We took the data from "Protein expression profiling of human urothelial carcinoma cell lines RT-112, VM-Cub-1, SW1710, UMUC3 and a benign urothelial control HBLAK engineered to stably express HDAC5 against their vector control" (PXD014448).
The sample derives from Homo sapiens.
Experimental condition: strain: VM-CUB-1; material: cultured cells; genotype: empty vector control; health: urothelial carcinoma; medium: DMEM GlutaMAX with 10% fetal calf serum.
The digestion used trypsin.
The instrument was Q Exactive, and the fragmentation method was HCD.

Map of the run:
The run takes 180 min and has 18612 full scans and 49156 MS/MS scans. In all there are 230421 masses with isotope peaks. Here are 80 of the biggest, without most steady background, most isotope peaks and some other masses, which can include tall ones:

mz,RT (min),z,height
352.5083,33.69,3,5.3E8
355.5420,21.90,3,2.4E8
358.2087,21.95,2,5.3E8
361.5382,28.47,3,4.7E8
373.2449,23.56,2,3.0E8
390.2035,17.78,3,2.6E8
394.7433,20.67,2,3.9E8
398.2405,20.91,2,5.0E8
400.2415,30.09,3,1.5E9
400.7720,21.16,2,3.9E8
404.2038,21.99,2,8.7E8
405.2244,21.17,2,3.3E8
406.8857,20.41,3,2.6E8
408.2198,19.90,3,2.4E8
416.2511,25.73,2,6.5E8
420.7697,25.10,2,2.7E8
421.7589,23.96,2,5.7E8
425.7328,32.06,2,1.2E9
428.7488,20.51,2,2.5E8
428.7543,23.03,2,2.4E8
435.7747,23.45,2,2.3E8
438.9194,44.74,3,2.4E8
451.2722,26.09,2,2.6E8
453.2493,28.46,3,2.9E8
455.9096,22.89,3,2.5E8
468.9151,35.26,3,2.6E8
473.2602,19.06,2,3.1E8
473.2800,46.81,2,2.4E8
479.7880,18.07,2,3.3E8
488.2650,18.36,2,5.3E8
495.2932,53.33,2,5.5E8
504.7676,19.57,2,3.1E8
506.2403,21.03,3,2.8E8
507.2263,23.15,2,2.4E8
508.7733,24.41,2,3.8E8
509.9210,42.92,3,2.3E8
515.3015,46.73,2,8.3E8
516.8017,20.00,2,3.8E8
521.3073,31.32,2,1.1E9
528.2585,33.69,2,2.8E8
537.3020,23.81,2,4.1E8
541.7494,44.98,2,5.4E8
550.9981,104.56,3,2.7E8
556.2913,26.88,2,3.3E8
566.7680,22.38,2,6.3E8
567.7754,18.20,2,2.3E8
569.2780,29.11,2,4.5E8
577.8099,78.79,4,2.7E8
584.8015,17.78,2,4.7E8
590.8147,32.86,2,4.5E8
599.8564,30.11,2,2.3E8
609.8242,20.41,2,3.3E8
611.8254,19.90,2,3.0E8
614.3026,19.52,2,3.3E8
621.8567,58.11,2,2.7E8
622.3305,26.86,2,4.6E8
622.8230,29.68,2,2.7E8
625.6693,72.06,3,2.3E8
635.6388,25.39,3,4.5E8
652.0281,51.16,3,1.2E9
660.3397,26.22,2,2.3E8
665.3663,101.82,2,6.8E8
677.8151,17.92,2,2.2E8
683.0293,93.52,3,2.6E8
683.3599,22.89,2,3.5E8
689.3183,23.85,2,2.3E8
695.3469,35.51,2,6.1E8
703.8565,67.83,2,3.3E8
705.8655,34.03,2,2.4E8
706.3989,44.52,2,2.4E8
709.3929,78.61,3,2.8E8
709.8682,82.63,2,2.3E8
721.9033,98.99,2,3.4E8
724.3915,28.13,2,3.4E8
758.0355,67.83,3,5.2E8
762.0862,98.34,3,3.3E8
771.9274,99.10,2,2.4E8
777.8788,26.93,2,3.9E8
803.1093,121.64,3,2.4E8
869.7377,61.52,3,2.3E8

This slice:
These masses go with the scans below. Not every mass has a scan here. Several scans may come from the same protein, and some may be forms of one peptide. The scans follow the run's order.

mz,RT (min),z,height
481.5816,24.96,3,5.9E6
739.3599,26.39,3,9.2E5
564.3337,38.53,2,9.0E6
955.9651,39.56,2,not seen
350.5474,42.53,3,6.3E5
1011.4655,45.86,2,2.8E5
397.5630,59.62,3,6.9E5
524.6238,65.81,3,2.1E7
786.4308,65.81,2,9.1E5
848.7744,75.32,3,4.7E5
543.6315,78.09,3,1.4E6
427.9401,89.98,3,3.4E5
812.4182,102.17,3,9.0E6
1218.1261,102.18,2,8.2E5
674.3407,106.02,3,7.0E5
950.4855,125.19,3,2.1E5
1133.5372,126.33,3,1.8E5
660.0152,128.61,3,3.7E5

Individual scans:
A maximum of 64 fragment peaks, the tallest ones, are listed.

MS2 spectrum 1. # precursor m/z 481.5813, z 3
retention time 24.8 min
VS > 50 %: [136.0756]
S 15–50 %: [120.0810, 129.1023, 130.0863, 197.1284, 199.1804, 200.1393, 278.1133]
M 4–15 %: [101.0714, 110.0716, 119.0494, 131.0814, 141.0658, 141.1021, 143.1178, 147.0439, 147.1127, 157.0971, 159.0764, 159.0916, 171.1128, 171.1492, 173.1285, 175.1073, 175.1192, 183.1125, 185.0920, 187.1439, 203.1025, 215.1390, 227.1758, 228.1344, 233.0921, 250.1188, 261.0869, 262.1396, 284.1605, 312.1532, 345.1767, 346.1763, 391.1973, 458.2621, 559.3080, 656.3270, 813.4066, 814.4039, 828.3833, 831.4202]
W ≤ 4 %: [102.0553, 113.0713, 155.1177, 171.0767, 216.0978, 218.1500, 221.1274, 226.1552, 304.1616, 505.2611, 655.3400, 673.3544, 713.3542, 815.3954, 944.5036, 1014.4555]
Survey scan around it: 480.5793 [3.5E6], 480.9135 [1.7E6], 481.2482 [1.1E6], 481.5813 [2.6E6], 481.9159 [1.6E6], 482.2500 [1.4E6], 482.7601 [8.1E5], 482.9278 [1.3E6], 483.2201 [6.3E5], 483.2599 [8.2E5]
Matches:
1) TTIIWDAHTGEAK (confidence 90%)
Assigned peaks:
mz,ion
102.0553,immonium E
110.0716,immonium H
129.1023,y1-H2O
130.0863,y1-NH3
147.1127,y1
159.0916,immonium W
175.1073,a2
185.0920,b2-H2O
200.1393,y2-H2O
203.1025,b2
218.1500,y2
505.2611,y5
713.3542,y7
828.3833,y8
1014.4555,y9

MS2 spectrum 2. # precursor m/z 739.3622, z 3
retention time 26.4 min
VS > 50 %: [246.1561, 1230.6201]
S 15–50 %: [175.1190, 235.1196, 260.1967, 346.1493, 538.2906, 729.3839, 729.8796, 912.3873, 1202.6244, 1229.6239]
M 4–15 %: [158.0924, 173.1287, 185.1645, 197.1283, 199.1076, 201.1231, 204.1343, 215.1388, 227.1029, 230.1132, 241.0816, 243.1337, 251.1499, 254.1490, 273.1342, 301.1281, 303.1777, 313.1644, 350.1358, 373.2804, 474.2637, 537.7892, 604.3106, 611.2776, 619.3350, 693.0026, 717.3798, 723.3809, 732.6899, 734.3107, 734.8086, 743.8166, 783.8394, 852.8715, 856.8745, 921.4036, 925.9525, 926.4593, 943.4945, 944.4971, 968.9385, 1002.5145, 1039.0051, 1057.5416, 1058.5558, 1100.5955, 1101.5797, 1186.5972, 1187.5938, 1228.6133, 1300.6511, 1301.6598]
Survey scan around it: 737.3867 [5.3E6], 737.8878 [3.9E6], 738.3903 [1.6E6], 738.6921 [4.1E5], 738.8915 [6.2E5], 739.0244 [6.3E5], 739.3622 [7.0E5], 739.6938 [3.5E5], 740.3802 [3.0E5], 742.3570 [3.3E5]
Matches:
1) HPEYQEQC[Carbamidomethyl]RQEVQELLK selected as M+2 (confidence 85%)
2) none of these (confidence 15%)
Assigned peaks:
mz,ion
235.1196,b2
260.1967,y2
346.1493,b3-H2O
373.2804,y3
693.0026,y16³⁺
732.6899,precursor-H2O³⁺
734.3107,b11-H2O²⁺
734.8086,b11-NH3²⁺
783.8394,b12-H2O²⁺
856.8745,b13²⁺
912.3873,b7
921.4036,b14²⁺
925.9525,y14²⁺
926.4593,y14²⁺ M+1
968.9385,b15-H2O²⁺
1039.0051,y16²⁺

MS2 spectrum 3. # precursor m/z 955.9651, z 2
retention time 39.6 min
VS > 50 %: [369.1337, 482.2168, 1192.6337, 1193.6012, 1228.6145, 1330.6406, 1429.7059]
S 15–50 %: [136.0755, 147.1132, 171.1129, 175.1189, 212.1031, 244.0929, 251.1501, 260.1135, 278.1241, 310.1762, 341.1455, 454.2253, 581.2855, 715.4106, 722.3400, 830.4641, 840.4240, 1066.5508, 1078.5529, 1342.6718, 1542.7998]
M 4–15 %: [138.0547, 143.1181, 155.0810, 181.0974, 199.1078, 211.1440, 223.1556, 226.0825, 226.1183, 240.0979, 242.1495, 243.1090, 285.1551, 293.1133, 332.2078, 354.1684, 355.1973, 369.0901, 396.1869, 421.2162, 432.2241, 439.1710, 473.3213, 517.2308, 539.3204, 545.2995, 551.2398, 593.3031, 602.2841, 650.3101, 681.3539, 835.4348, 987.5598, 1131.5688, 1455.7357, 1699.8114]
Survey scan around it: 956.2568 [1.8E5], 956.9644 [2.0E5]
Matches:
1) AC[Carbamidomethyl]HLVHDFTDAVIQER (confidence 99%)
Assigned peaks:
mz,ion
143.1181,internal AV-CO
171.1129,internal AV
175.1189,y1
223.1556,internal HL-CO
242.1495,internal IQ
251.1501,internal HL
369.1337,b3
432.2241,y3
454.2253,a4
482.2168,b4
545.2995,y4
581.2855,b5
715.4106,y6
840.4240,y14²⁺
1078.5529,y9
1330.6406,y11
1429.7059,y12
1542.7998,y13

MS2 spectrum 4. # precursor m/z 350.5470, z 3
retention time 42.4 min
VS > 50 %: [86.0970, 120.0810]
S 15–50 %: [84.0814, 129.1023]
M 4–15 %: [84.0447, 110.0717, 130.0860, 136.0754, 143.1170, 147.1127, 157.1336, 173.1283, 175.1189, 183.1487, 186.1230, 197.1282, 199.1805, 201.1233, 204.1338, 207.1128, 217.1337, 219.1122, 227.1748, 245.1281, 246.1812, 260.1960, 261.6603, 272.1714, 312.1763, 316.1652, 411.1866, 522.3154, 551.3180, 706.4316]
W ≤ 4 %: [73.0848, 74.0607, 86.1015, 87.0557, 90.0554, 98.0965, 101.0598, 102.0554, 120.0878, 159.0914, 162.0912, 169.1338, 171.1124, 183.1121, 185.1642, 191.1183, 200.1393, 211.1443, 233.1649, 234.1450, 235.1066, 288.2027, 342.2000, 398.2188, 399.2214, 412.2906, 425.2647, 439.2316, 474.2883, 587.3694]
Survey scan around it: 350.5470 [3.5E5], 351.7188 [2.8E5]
Matches:
1) VPFALPLHR (confidence 99%)
Assigned peaks:
mz,ion
86.0970,immonium L/I
110.0717,immonium H
120.0810,immonium F
169.1338,a2
175.1189,y1
183.1487,internal LP-CO
191.1183,internal FA-CO
197.1282,b2
211.1443,internal LP
217.1337,internal PF-CO
219.1122,internal FA
245.1281,internal PF
261.6603,y4²⁺
312.1763,y2
316.1652,internal PFA
425.2647,y3
522.3154,y4
706.4316,y6

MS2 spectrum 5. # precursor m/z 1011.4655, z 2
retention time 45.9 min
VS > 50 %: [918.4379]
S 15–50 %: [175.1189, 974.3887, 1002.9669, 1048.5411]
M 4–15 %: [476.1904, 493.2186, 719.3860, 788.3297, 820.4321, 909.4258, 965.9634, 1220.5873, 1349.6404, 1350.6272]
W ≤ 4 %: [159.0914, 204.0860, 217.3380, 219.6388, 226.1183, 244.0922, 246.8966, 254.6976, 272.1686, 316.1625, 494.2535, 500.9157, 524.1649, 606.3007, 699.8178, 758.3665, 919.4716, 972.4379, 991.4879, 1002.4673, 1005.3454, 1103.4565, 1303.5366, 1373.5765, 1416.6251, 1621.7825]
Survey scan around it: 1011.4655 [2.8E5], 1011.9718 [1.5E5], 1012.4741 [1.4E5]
Matches:
1) ADGSWREGDEVTLIC[Carbamidomethyl]SAR (confidence 90%)
Assigned peaks:
mz,ion
159.0914,immonium W
175.1189,y1
244.0922,b3
316.1625,y3-NH3
476.1904,y4-NH3
493.2186,y4
606.3007,y5
699.8178,b13-H2O²⁺
719.3860,y6
820.4321,y7
909.4258,y16-H2O²⁺
918.4379,y16²⁺
974.3887,b9
1002.4673,precursor-H2O²⁺
1002.9669,precursor-NH3²⁺
1048.5411,y9
1220.5873,y11
1303.5366,b12
1349.6404,y12
1416.6251,b13

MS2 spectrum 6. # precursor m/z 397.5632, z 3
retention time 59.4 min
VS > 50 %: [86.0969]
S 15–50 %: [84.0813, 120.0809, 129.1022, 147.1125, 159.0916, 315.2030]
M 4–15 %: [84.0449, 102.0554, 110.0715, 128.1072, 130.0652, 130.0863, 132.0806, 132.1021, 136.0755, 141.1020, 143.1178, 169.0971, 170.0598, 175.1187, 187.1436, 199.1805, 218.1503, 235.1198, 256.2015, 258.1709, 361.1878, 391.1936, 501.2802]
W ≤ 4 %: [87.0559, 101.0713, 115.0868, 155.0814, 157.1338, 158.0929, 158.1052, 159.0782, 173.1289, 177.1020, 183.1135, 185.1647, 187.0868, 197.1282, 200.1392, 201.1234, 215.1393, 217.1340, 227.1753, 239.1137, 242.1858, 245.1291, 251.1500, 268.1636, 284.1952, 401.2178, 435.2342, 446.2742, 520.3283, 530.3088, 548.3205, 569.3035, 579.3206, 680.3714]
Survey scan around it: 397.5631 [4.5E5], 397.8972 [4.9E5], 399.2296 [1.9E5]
Matches:
1) LKGFPFWPAK (confidence 99%)
Assigned peaks:
mz,ion
84.0813,immonium K-NH3
86.0969,immonium L/I
120.0809,immonium F
129.1022,y1-H2O
130.0863,y1-NH3
141.1020,b3-H2O²⁺
147.1125,y1
158.1052,y3²⁺
159.0916,immonium W
169.0971,internal PA
200.1392,y2-H2O
201.1234,y2-NH3
217.1340,internal FP-CO
218.1503,y2
242.1858,b2
245.1291,internal FP
315.2030,y3
446.2742,b4
501.2802,y4

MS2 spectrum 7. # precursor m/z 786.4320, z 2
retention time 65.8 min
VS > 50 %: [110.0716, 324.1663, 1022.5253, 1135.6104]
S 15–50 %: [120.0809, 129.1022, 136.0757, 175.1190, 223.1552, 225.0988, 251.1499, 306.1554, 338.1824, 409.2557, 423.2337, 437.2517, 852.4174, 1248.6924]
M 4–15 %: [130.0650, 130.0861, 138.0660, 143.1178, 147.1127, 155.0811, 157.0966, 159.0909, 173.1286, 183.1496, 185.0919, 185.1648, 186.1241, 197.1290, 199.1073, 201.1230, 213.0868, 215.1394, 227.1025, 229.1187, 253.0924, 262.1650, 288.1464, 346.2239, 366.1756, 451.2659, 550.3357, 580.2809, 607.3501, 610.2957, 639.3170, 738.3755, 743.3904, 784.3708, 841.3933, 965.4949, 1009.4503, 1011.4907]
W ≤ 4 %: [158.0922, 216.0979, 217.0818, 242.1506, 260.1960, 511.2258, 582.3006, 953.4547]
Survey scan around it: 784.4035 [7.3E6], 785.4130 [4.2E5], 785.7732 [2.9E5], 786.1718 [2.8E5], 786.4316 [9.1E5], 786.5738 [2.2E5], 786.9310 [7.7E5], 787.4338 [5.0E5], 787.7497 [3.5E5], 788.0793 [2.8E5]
Matches:
1) VSHLLGINVTDFTR (confidence 99%)
Assigned peaks:
mz,ion
110.0716,immonium H
120.0809,immonium F
158.0922,y1-NH3
173.1286,internal VT-CO
175.1190,y1
201.1230,internal VT
217.0818,internal TD
223.1552,internal HL-CO
225.0988,internal SH
251.1499,internal HL
306.1554,b3-H2O
324.1663,b3
338.1824,internal SHL
409.2557,a4
423.2337,y3
437.2517,b4
451.2659,internal SHLL
550.3357,b5
607.3501,b6
639.3170,y5
738.3755,y6
852.4174,y7
965.4949,y8
1022.5253,y9
1135.6104,y10
1248.6924,y11

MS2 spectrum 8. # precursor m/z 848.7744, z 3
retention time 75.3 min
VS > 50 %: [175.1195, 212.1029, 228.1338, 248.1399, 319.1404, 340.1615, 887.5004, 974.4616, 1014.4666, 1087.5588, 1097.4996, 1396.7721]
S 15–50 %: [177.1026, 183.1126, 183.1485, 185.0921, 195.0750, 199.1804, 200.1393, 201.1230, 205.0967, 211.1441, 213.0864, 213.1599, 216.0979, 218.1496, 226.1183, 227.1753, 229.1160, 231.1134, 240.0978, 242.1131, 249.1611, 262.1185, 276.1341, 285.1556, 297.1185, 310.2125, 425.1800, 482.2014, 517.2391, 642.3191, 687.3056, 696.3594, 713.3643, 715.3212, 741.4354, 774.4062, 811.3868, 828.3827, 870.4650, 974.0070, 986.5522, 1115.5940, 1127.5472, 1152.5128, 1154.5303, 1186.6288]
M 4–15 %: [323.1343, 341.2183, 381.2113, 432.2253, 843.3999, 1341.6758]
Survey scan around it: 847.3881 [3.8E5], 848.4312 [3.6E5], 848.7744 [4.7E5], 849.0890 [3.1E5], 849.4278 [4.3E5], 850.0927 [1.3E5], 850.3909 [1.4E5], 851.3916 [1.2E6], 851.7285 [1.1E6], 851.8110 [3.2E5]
Against scan 1, the neutral mass is about 1101.58 Da heavier. The peaks in common include scan 1's y2, y7, y8 and y9.
Matches:
1) GNFILSAGVDKTTIIWDAHTGEAK (confidence 90%)
Assigned peaks:
mz,ion
200.1393,y2-H2O
201.1230,y2-NH3
218.1496,y2
319.1404,b3
432.2253,b4
642.3191,y6
713.3643,y7
828.3827,y8
1014.4666,y9
1127.5472,y10
1341.6758,y12

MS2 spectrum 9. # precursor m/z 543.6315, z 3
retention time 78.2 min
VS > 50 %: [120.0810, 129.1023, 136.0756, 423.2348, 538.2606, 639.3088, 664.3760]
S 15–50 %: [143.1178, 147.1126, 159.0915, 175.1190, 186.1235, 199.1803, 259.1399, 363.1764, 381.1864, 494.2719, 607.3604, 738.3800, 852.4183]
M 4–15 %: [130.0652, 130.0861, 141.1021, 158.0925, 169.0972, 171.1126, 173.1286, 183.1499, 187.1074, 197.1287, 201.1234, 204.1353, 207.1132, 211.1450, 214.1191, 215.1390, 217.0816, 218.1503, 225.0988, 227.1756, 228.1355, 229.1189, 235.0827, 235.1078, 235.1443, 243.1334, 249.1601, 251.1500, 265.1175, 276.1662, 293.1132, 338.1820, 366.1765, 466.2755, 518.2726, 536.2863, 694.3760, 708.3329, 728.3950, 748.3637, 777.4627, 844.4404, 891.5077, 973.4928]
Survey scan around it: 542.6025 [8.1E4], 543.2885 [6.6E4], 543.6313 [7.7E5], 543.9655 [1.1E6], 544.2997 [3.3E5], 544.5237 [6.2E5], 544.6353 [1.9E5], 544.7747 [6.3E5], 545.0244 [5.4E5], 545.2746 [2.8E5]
Against scan 7, the neutral mass is about 57.02 Da heavier. Recurring here: that scan's y1, y3, y5, y6 and y7. Moved by the same mass: scan 7's b3 to 381.1864, b4 to 494.2719, b5 to 607.3604, b6 to 664.3760.
Matches:
1) VSH[Carbamidomethyl]LLGINVTDFTR (confidence 50%)
2) [Carbamidomethyl]-VSHLLGINVTDFTR (confidence 40%)
The doubt is over which residue is modified.
Assigned peaks (best match):
mz,ion
120.0810,immonium F
143.1178,internal LG-CO
158.0925,y1-NH3
169.0972,b2-H2O
171.1126,internal LG
173.1286,internal VT-CO
175.1190,y1
186.1235,internal NV-CO
187.1074,b2
199.1803,internal LL-CO
201.1234,internal VT
214.1191,internal NV
217.0816,internal TD
227.1756,internal LL
228.1355,internal IN
259.1399,y2-NH3
276.1662,y2
363.1764,b3-H2O
381.1864,b3
423.2348,y3
466.2755,a4
494.2719,b4
538.2606,y4
607.3604,b5
639.3088,y5
664.3760,b6
738.3800,y6
777.4627,b7
852.4183,y7
891.5077,b8

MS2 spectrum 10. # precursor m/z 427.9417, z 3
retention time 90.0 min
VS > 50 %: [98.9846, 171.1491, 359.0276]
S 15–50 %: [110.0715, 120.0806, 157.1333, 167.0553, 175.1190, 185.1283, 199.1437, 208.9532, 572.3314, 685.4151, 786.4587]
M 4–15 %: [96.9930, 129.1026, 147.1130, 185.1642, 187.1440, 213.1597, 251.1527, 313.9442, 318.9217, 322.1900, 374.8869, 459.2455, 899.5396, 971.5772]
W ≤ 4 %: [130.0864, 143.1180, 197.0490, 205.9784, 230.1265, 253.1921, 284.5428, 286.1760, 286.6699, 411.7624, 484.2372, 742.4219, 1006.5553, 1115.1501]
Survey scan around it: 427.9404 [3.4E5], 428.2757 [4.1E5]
Matches:
1) VVLALTLLHFR (confidence 99%)
Assigned peaks:
mz,ion
110.0715,immonium H
120.0806,immonium F
171.1491,a2
175.1190,y1
199.1437,b2
230.1265,y3²⁺
286.1760,internal ALT
286.6699,y4²⁺
322.1900,y2
459.2455,y3
572.3314,y4
685.4151,y5
786.4587,y6
899.5396,y7

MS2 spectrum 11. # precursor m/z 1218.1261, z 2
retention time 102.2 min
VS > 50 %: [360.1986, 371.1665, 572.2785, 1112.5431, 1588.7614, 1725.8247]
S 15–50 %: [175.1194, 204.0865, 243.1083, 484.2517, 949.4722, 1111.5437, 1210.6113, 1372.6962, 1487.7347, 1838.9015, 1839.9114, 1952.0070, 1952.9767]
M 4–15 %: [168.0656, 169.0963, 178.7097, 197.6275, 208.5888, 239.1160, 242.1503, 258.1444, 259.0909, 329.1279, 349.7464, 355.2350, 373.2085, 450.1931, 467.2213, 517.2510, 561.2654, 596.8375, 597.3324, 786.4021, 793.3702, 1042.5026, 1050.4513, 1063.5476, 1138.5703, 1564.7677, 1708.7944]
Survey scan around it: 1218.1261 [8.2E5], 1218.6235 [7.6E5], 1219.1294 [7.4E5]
Matches:
1) NQQILLHTDFLYYLTPDGQR (confidence 99%)
Assigned peaks:
mz,ion
175.1194,y1
242.1503,internal QI
243.1083,b2
355.2350,internal QIL
360.1986,y3
371.1665,b3
467.2213,b4-NH3
484.2517,b4
572.2785,y5
597.3324,b5
786.4021,y7
949.4722,y8
1063.5476,b9
1112.5431,y9
1210.6113,b10
1372.6962,y11
1487.7347,y12
1588.7614,y13
1708.7944,y14-NH3
1725.8247,y14
1838.9015,y15
1952.0070,y16

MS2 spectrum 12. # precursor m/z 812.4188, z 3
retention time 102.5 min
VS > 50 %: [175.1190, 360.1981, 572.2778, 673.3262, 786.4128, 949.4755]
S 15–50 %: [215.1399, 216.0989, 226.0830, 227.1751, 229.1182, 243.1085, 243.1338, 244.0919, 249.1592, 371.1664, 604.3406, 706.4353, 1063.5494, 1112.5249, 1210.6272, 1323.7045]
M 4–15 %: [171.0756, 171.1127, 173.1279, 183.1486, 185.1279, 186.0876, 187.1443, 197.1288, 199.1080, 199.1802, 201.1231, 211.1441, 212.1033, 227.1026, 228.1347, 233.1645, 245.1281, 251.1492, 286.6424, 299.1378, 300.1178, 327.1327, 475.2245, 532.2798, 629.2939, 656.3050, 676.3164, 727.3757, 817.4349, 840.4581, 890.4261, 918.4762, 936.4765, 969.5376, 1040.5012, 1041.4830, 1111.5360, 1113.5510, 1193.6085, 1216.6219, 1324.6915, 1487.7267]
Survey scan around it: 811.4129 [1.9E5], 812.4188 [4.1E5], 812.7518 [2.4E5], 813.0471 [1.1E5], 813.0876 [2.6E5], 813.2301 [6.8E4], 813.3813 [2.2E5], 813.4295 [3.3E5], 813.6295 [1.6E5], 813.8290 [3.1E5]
Same neutral mass as scan 11, in a different charge state and at about the same time. Recurring here: that scan's b9, b10, y1, y3, y5, y7, y8 and y12.
Matches:
1) NQQILLHTDFLYYLTPDGQR (confidence 99%)
Assigned peaks:
mz,ion
171.1127,internal TP-CO
175.1190,y1
186.0876,internal GQ
187.1443,internal LT-CO
197.1288,internal LT-H2O
199.1080,internal TP
199.1802,internal IL-CO
215.1399,internal LT
226.0830,b2-NH3
227.1751,internal IL
243.1085,b2
251.1492,internal LH
286.6424,y5²⁺
299.1378,internal YY-CO
327.1327,internal YY
360.1981,y3
371.1664,b3
475.2245,y4
532.2798,b9²⁺
572.2778,y5
656.3050,y6-NH3
673.3262,y6
786.4128,y7
949.4755,y8
1063.5494,b9
1210.6272,b10
1323.7045,b11
1487.7267,y12

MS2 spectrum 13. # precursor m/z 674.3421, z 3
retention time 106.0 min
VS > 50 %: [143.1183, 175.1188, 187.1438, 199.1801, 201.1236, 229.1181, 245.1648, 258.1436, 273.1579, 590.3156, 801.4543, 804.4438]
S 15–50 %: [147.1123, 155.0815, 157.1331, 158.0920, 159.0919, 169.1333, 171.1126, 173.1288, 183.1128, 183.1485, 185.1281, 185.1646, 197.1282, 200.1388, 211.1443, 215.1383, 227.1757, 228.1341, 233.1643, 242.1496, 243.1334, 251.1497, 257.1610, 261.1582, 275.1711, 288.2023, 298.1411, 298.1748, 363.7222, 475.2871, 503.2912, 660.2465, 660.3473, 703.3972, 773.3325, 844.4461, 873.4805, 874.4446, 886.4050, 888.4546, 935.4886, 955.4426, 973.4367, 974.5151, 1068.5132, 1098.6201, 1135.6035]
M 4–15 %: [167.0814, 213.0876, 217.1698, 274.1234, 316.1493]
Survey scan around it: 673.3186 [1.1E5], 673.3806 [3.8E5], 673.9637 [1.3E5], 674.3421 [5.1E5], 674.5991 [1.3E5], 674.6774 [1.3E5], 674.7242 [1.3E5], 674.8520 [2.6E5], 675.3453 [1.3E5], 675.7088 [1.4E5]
Matches:
1) LDMFEHISLMTLDSLQK (confidence 99%)
Assigned peaks:
mz,ion
147.1123,y1
201.1236,a2
229.1181,b2
257.1610,y2-H2O
258.1436,y2-NH3
275.1711,y2
298.1411,internal LDS-H2O
316.1493,internal LDS
475.2871,y4
590.3156,y5
703.3972,y6
773.3325,b6
804.4438,y7
886.4050,b7
935.4886,y8
955.4426,b8-H2O
973.4367,b8
1068.5132,b9-H2O
1135.6035,y10

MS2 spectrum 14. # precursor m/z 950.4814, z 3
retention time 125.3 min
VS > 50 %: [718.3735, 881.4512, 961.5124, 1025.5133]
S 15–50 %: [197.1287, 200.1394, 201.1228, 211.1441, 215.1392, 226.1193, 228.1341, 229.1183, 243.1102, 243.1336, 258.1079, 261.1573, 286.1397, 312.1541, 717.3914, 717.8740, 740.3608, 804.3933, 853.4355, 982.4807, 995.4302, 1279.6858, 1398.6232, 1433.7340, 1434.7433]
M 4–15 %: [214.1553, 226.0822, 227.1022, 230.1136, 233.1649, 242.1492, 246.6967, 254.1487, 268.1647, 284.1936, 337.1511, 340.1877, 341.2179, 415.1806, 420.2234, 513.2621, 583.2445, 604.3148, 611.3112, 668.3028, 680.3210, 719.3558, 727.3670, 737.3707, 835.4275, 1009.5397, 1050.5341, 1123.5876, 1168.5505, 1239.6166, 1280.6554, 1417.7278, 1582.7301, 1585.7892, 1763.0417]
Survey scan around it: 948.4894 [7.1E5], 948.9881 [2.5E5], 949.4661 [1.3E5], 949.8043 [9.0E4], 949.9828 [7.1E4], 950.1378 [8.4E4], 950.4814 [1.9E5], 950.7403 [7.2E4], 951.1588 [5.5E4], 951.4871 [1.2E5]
Matches:
1) DREPIEIEWDDLAQLPFLTM[Oxidation]C[Carbamidomethyl]IK selected as M+1 (confidence 90%)
Assigned peaks:
mz,ion
340.1877,internal EPI
415.1806,internal DDLA
420.2234,y3
513.2621,y8²⁺
611.3112,b5
668.3028,y5
717.3914,y12-NH3²⁺
740.3608,b6
835.4275,b7-H2O
853.4355,b7
961.5124,y8-CH4SO
982.4807,b8
1025.5133,y8
1168.5505,b9
1398.6232,b11
1433.7340,y12-NH3
1434.7433,y12-NH3 M+1
1582.7301,b13

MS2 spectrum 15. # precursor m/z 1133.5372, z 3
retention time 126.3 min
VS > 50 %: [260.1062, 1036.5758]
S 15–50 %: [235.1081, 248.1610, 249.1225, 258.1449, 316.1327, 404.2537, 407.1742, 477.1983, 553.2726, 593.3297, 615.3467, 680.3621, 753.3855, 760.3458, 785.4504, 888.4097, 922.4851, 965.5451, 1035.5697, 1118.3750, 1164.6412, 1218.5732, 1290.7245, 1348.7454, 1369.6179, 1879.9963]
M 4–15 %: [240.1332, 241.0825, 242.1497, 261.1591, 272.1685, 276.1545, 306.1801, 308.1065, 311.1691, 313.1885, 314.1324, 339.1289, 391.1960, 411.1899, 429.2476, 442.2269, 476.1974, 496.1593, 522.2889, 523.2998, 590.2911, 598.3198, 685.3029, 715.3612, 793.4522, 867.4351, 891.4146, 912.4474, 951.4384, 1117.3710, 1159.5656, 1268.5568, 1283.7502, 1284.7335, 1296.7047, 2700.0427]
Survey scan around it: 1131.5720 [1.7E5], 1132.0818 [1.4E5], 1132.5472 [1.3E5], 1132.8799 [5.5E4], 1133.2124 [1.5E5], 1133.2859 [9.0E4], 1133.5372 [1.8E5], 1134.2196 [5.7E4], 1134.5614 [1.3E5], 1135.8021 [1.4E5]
Matches:
1) C[Carbamidomethyl]VFSFESN[Deamidated]C[Carbamidomethyl]QEKPSEYIAAILELSAFVEK selected as M+2 (confidence 55%)
2) C[Carbamidomethyl]VFSFESNC[Carbamidomethyl]Q[Deamidated]EKPSEYIAAILELSAFVEK selected as M+2 (confidence 15%)
3) C[Carbamidomethyl]VFSFESNC[Carbamidomethyl]QEKPSEYIAAILELSAFVEK selected as M+3 (confidence 15%)
The extra dalton could be deamidation or an isotope peak.
Assigned peaks (best match):
mz,ion
258.1449,y2-H2O
260.1062,b2
276.1545,y2
313.1885,internal KPS
314.1324,internal PSE
407.1742,b3
442.2269,internal EKPS
476.1974,b4-H2O
477.1983,internal PSEY
522.2889,y4
593.3297,y5
680.3621,y6
793.4522,y7
922.4851,y8
1035.5697,y9
1036.5758,y9 M+1
1290.7245,y12
1879.9963,y17

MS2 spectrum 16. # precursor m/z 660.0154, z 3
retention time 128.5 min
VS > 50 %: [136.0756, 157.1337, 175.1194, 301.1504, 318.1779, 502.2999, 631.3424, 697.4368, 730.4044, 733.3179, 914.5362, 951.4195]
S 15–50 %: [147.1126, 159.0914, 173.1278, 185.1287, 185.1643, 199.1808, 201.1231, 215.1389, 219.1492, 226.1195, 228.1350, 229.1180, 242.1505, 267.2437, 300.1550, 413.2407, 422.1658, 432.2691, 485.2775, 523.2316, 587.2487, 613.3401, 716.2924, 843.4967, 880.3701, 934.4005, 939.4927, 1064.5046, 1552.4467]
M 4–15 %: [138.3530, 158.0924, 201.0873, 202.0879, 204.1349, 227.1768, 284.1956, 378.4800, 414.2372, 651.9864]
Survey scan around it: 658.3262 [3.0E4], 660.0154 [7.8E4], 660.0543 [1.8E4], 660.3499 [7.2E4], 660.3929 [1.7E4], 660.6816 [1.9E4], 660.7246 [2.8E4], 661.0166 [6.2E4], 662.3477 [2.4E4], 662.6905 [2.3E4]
Matches:
1) [Carbamidomethyl]-GPGTSFEFALAIVEALNGK (confidence 60%)
2) none of these (confidence 40%)
Assigned peaks:
mz,ion
147.1126,y1
157.1337,internal AL-CO
185.1287,internal AL
201.0873,internal EA
201.1231,internal VE-CO
204.1349,y2
228.1350,internal LN
229.1180,internal VE
284.1956,internal AIV
300.1550,internal VEA
301.1504,y3-NH3
318.1779,y3
413.2407,y8-H2O²⁺
414.2372,y4-NH3
485.2775,y5-NH3
502.2999,y5
613.3401,y6-H2O
631.3424,y6
730.4044,y7
733.3179,b7
843.4967,y8
914.5362,y9
951.4195,b9
1064.5046,b10

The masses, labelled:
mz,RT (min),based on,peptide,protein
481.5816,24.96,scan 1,TTIIWDAHTGEAK,TBL1XR1 (or a close relative)
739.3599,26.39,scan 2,HPEYQEQC[Carbamidomethyl]RQEVQELLK selected as M+2,CYP4F11
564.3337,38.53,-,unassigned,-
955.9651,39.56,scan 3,AC[Carbamidomethyl]HLVHDFTDAVIQER,CYP4F11
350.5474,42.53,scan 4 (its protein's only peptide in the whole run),VPFALPLHR,ADAMTSL4 (rests on one peptide)
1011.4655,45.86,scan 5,ADGSWREGDEVTLIC[Carbamidomethyl]SAR,BCAM
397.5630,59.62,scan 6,LKGFPFWPAK,ZMYND8
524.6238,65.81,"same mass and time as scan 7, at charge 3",VSHLLGINVTDFTR,MYH9
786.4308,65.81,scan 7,VSHLLGINVTDFTR,MYH9
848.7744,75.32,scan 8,GNFILSAGVDKTTIIWDAHTGEAK,TBL1XR1
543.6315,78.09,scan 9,VSH[Carbamidomethyl]LLGINVTDFTR (site uncertain),MYH9
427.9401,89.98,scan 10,VVLALTLLHFR,CYP4F11
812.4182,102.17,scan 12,NQQILLHTDFLYYLTPDGQR,CYP4F11
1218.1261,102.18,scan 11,NQQILLHTDFLYYLTPDGQR,CYP4F11
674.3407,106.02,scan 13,LDMFEHISLMTLDSLQK,CYP4F11 (or a close relative)
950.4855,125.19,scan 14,DREPIEIEWDDLAQLPFLTM[Oxidation]C[Carbamidomethyl]IK selected as M+1,CYP4F11
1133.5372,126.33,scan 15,C[Carbamidomethyl]VFSFESN[Deamidated]C[Carbamidomethyl]QEKPSEYIAAILELSAFVEK selected as M+2 (uncertain),CYP4F11
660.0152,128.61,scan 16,[Carbamidomethyl]-GPGTSFEFALAIVEALNGK (uncertain),"PARK7, if the peptide is right"

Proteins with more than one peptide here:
- Scans 1 and 8: 2 peptides of F-box-like/WD repeat-containing protein TBL1XR1 (TBL1XR1, Q9BZK7). These scans cover residues 278-301 of its 514 residues. 1 of the peptides could also come from a close relative.
- Scans 2, 3, 10, 11, 12, 13, 14 and 15: 7 peptides of Cytochrome P450 4F11 (CYP4F11, Q9HBI6). These scans cover residues 189-234, 236-255, 259-274, 347-386 and 480-490 of its 524 residues. 1 of the peptides could also come from a close relative.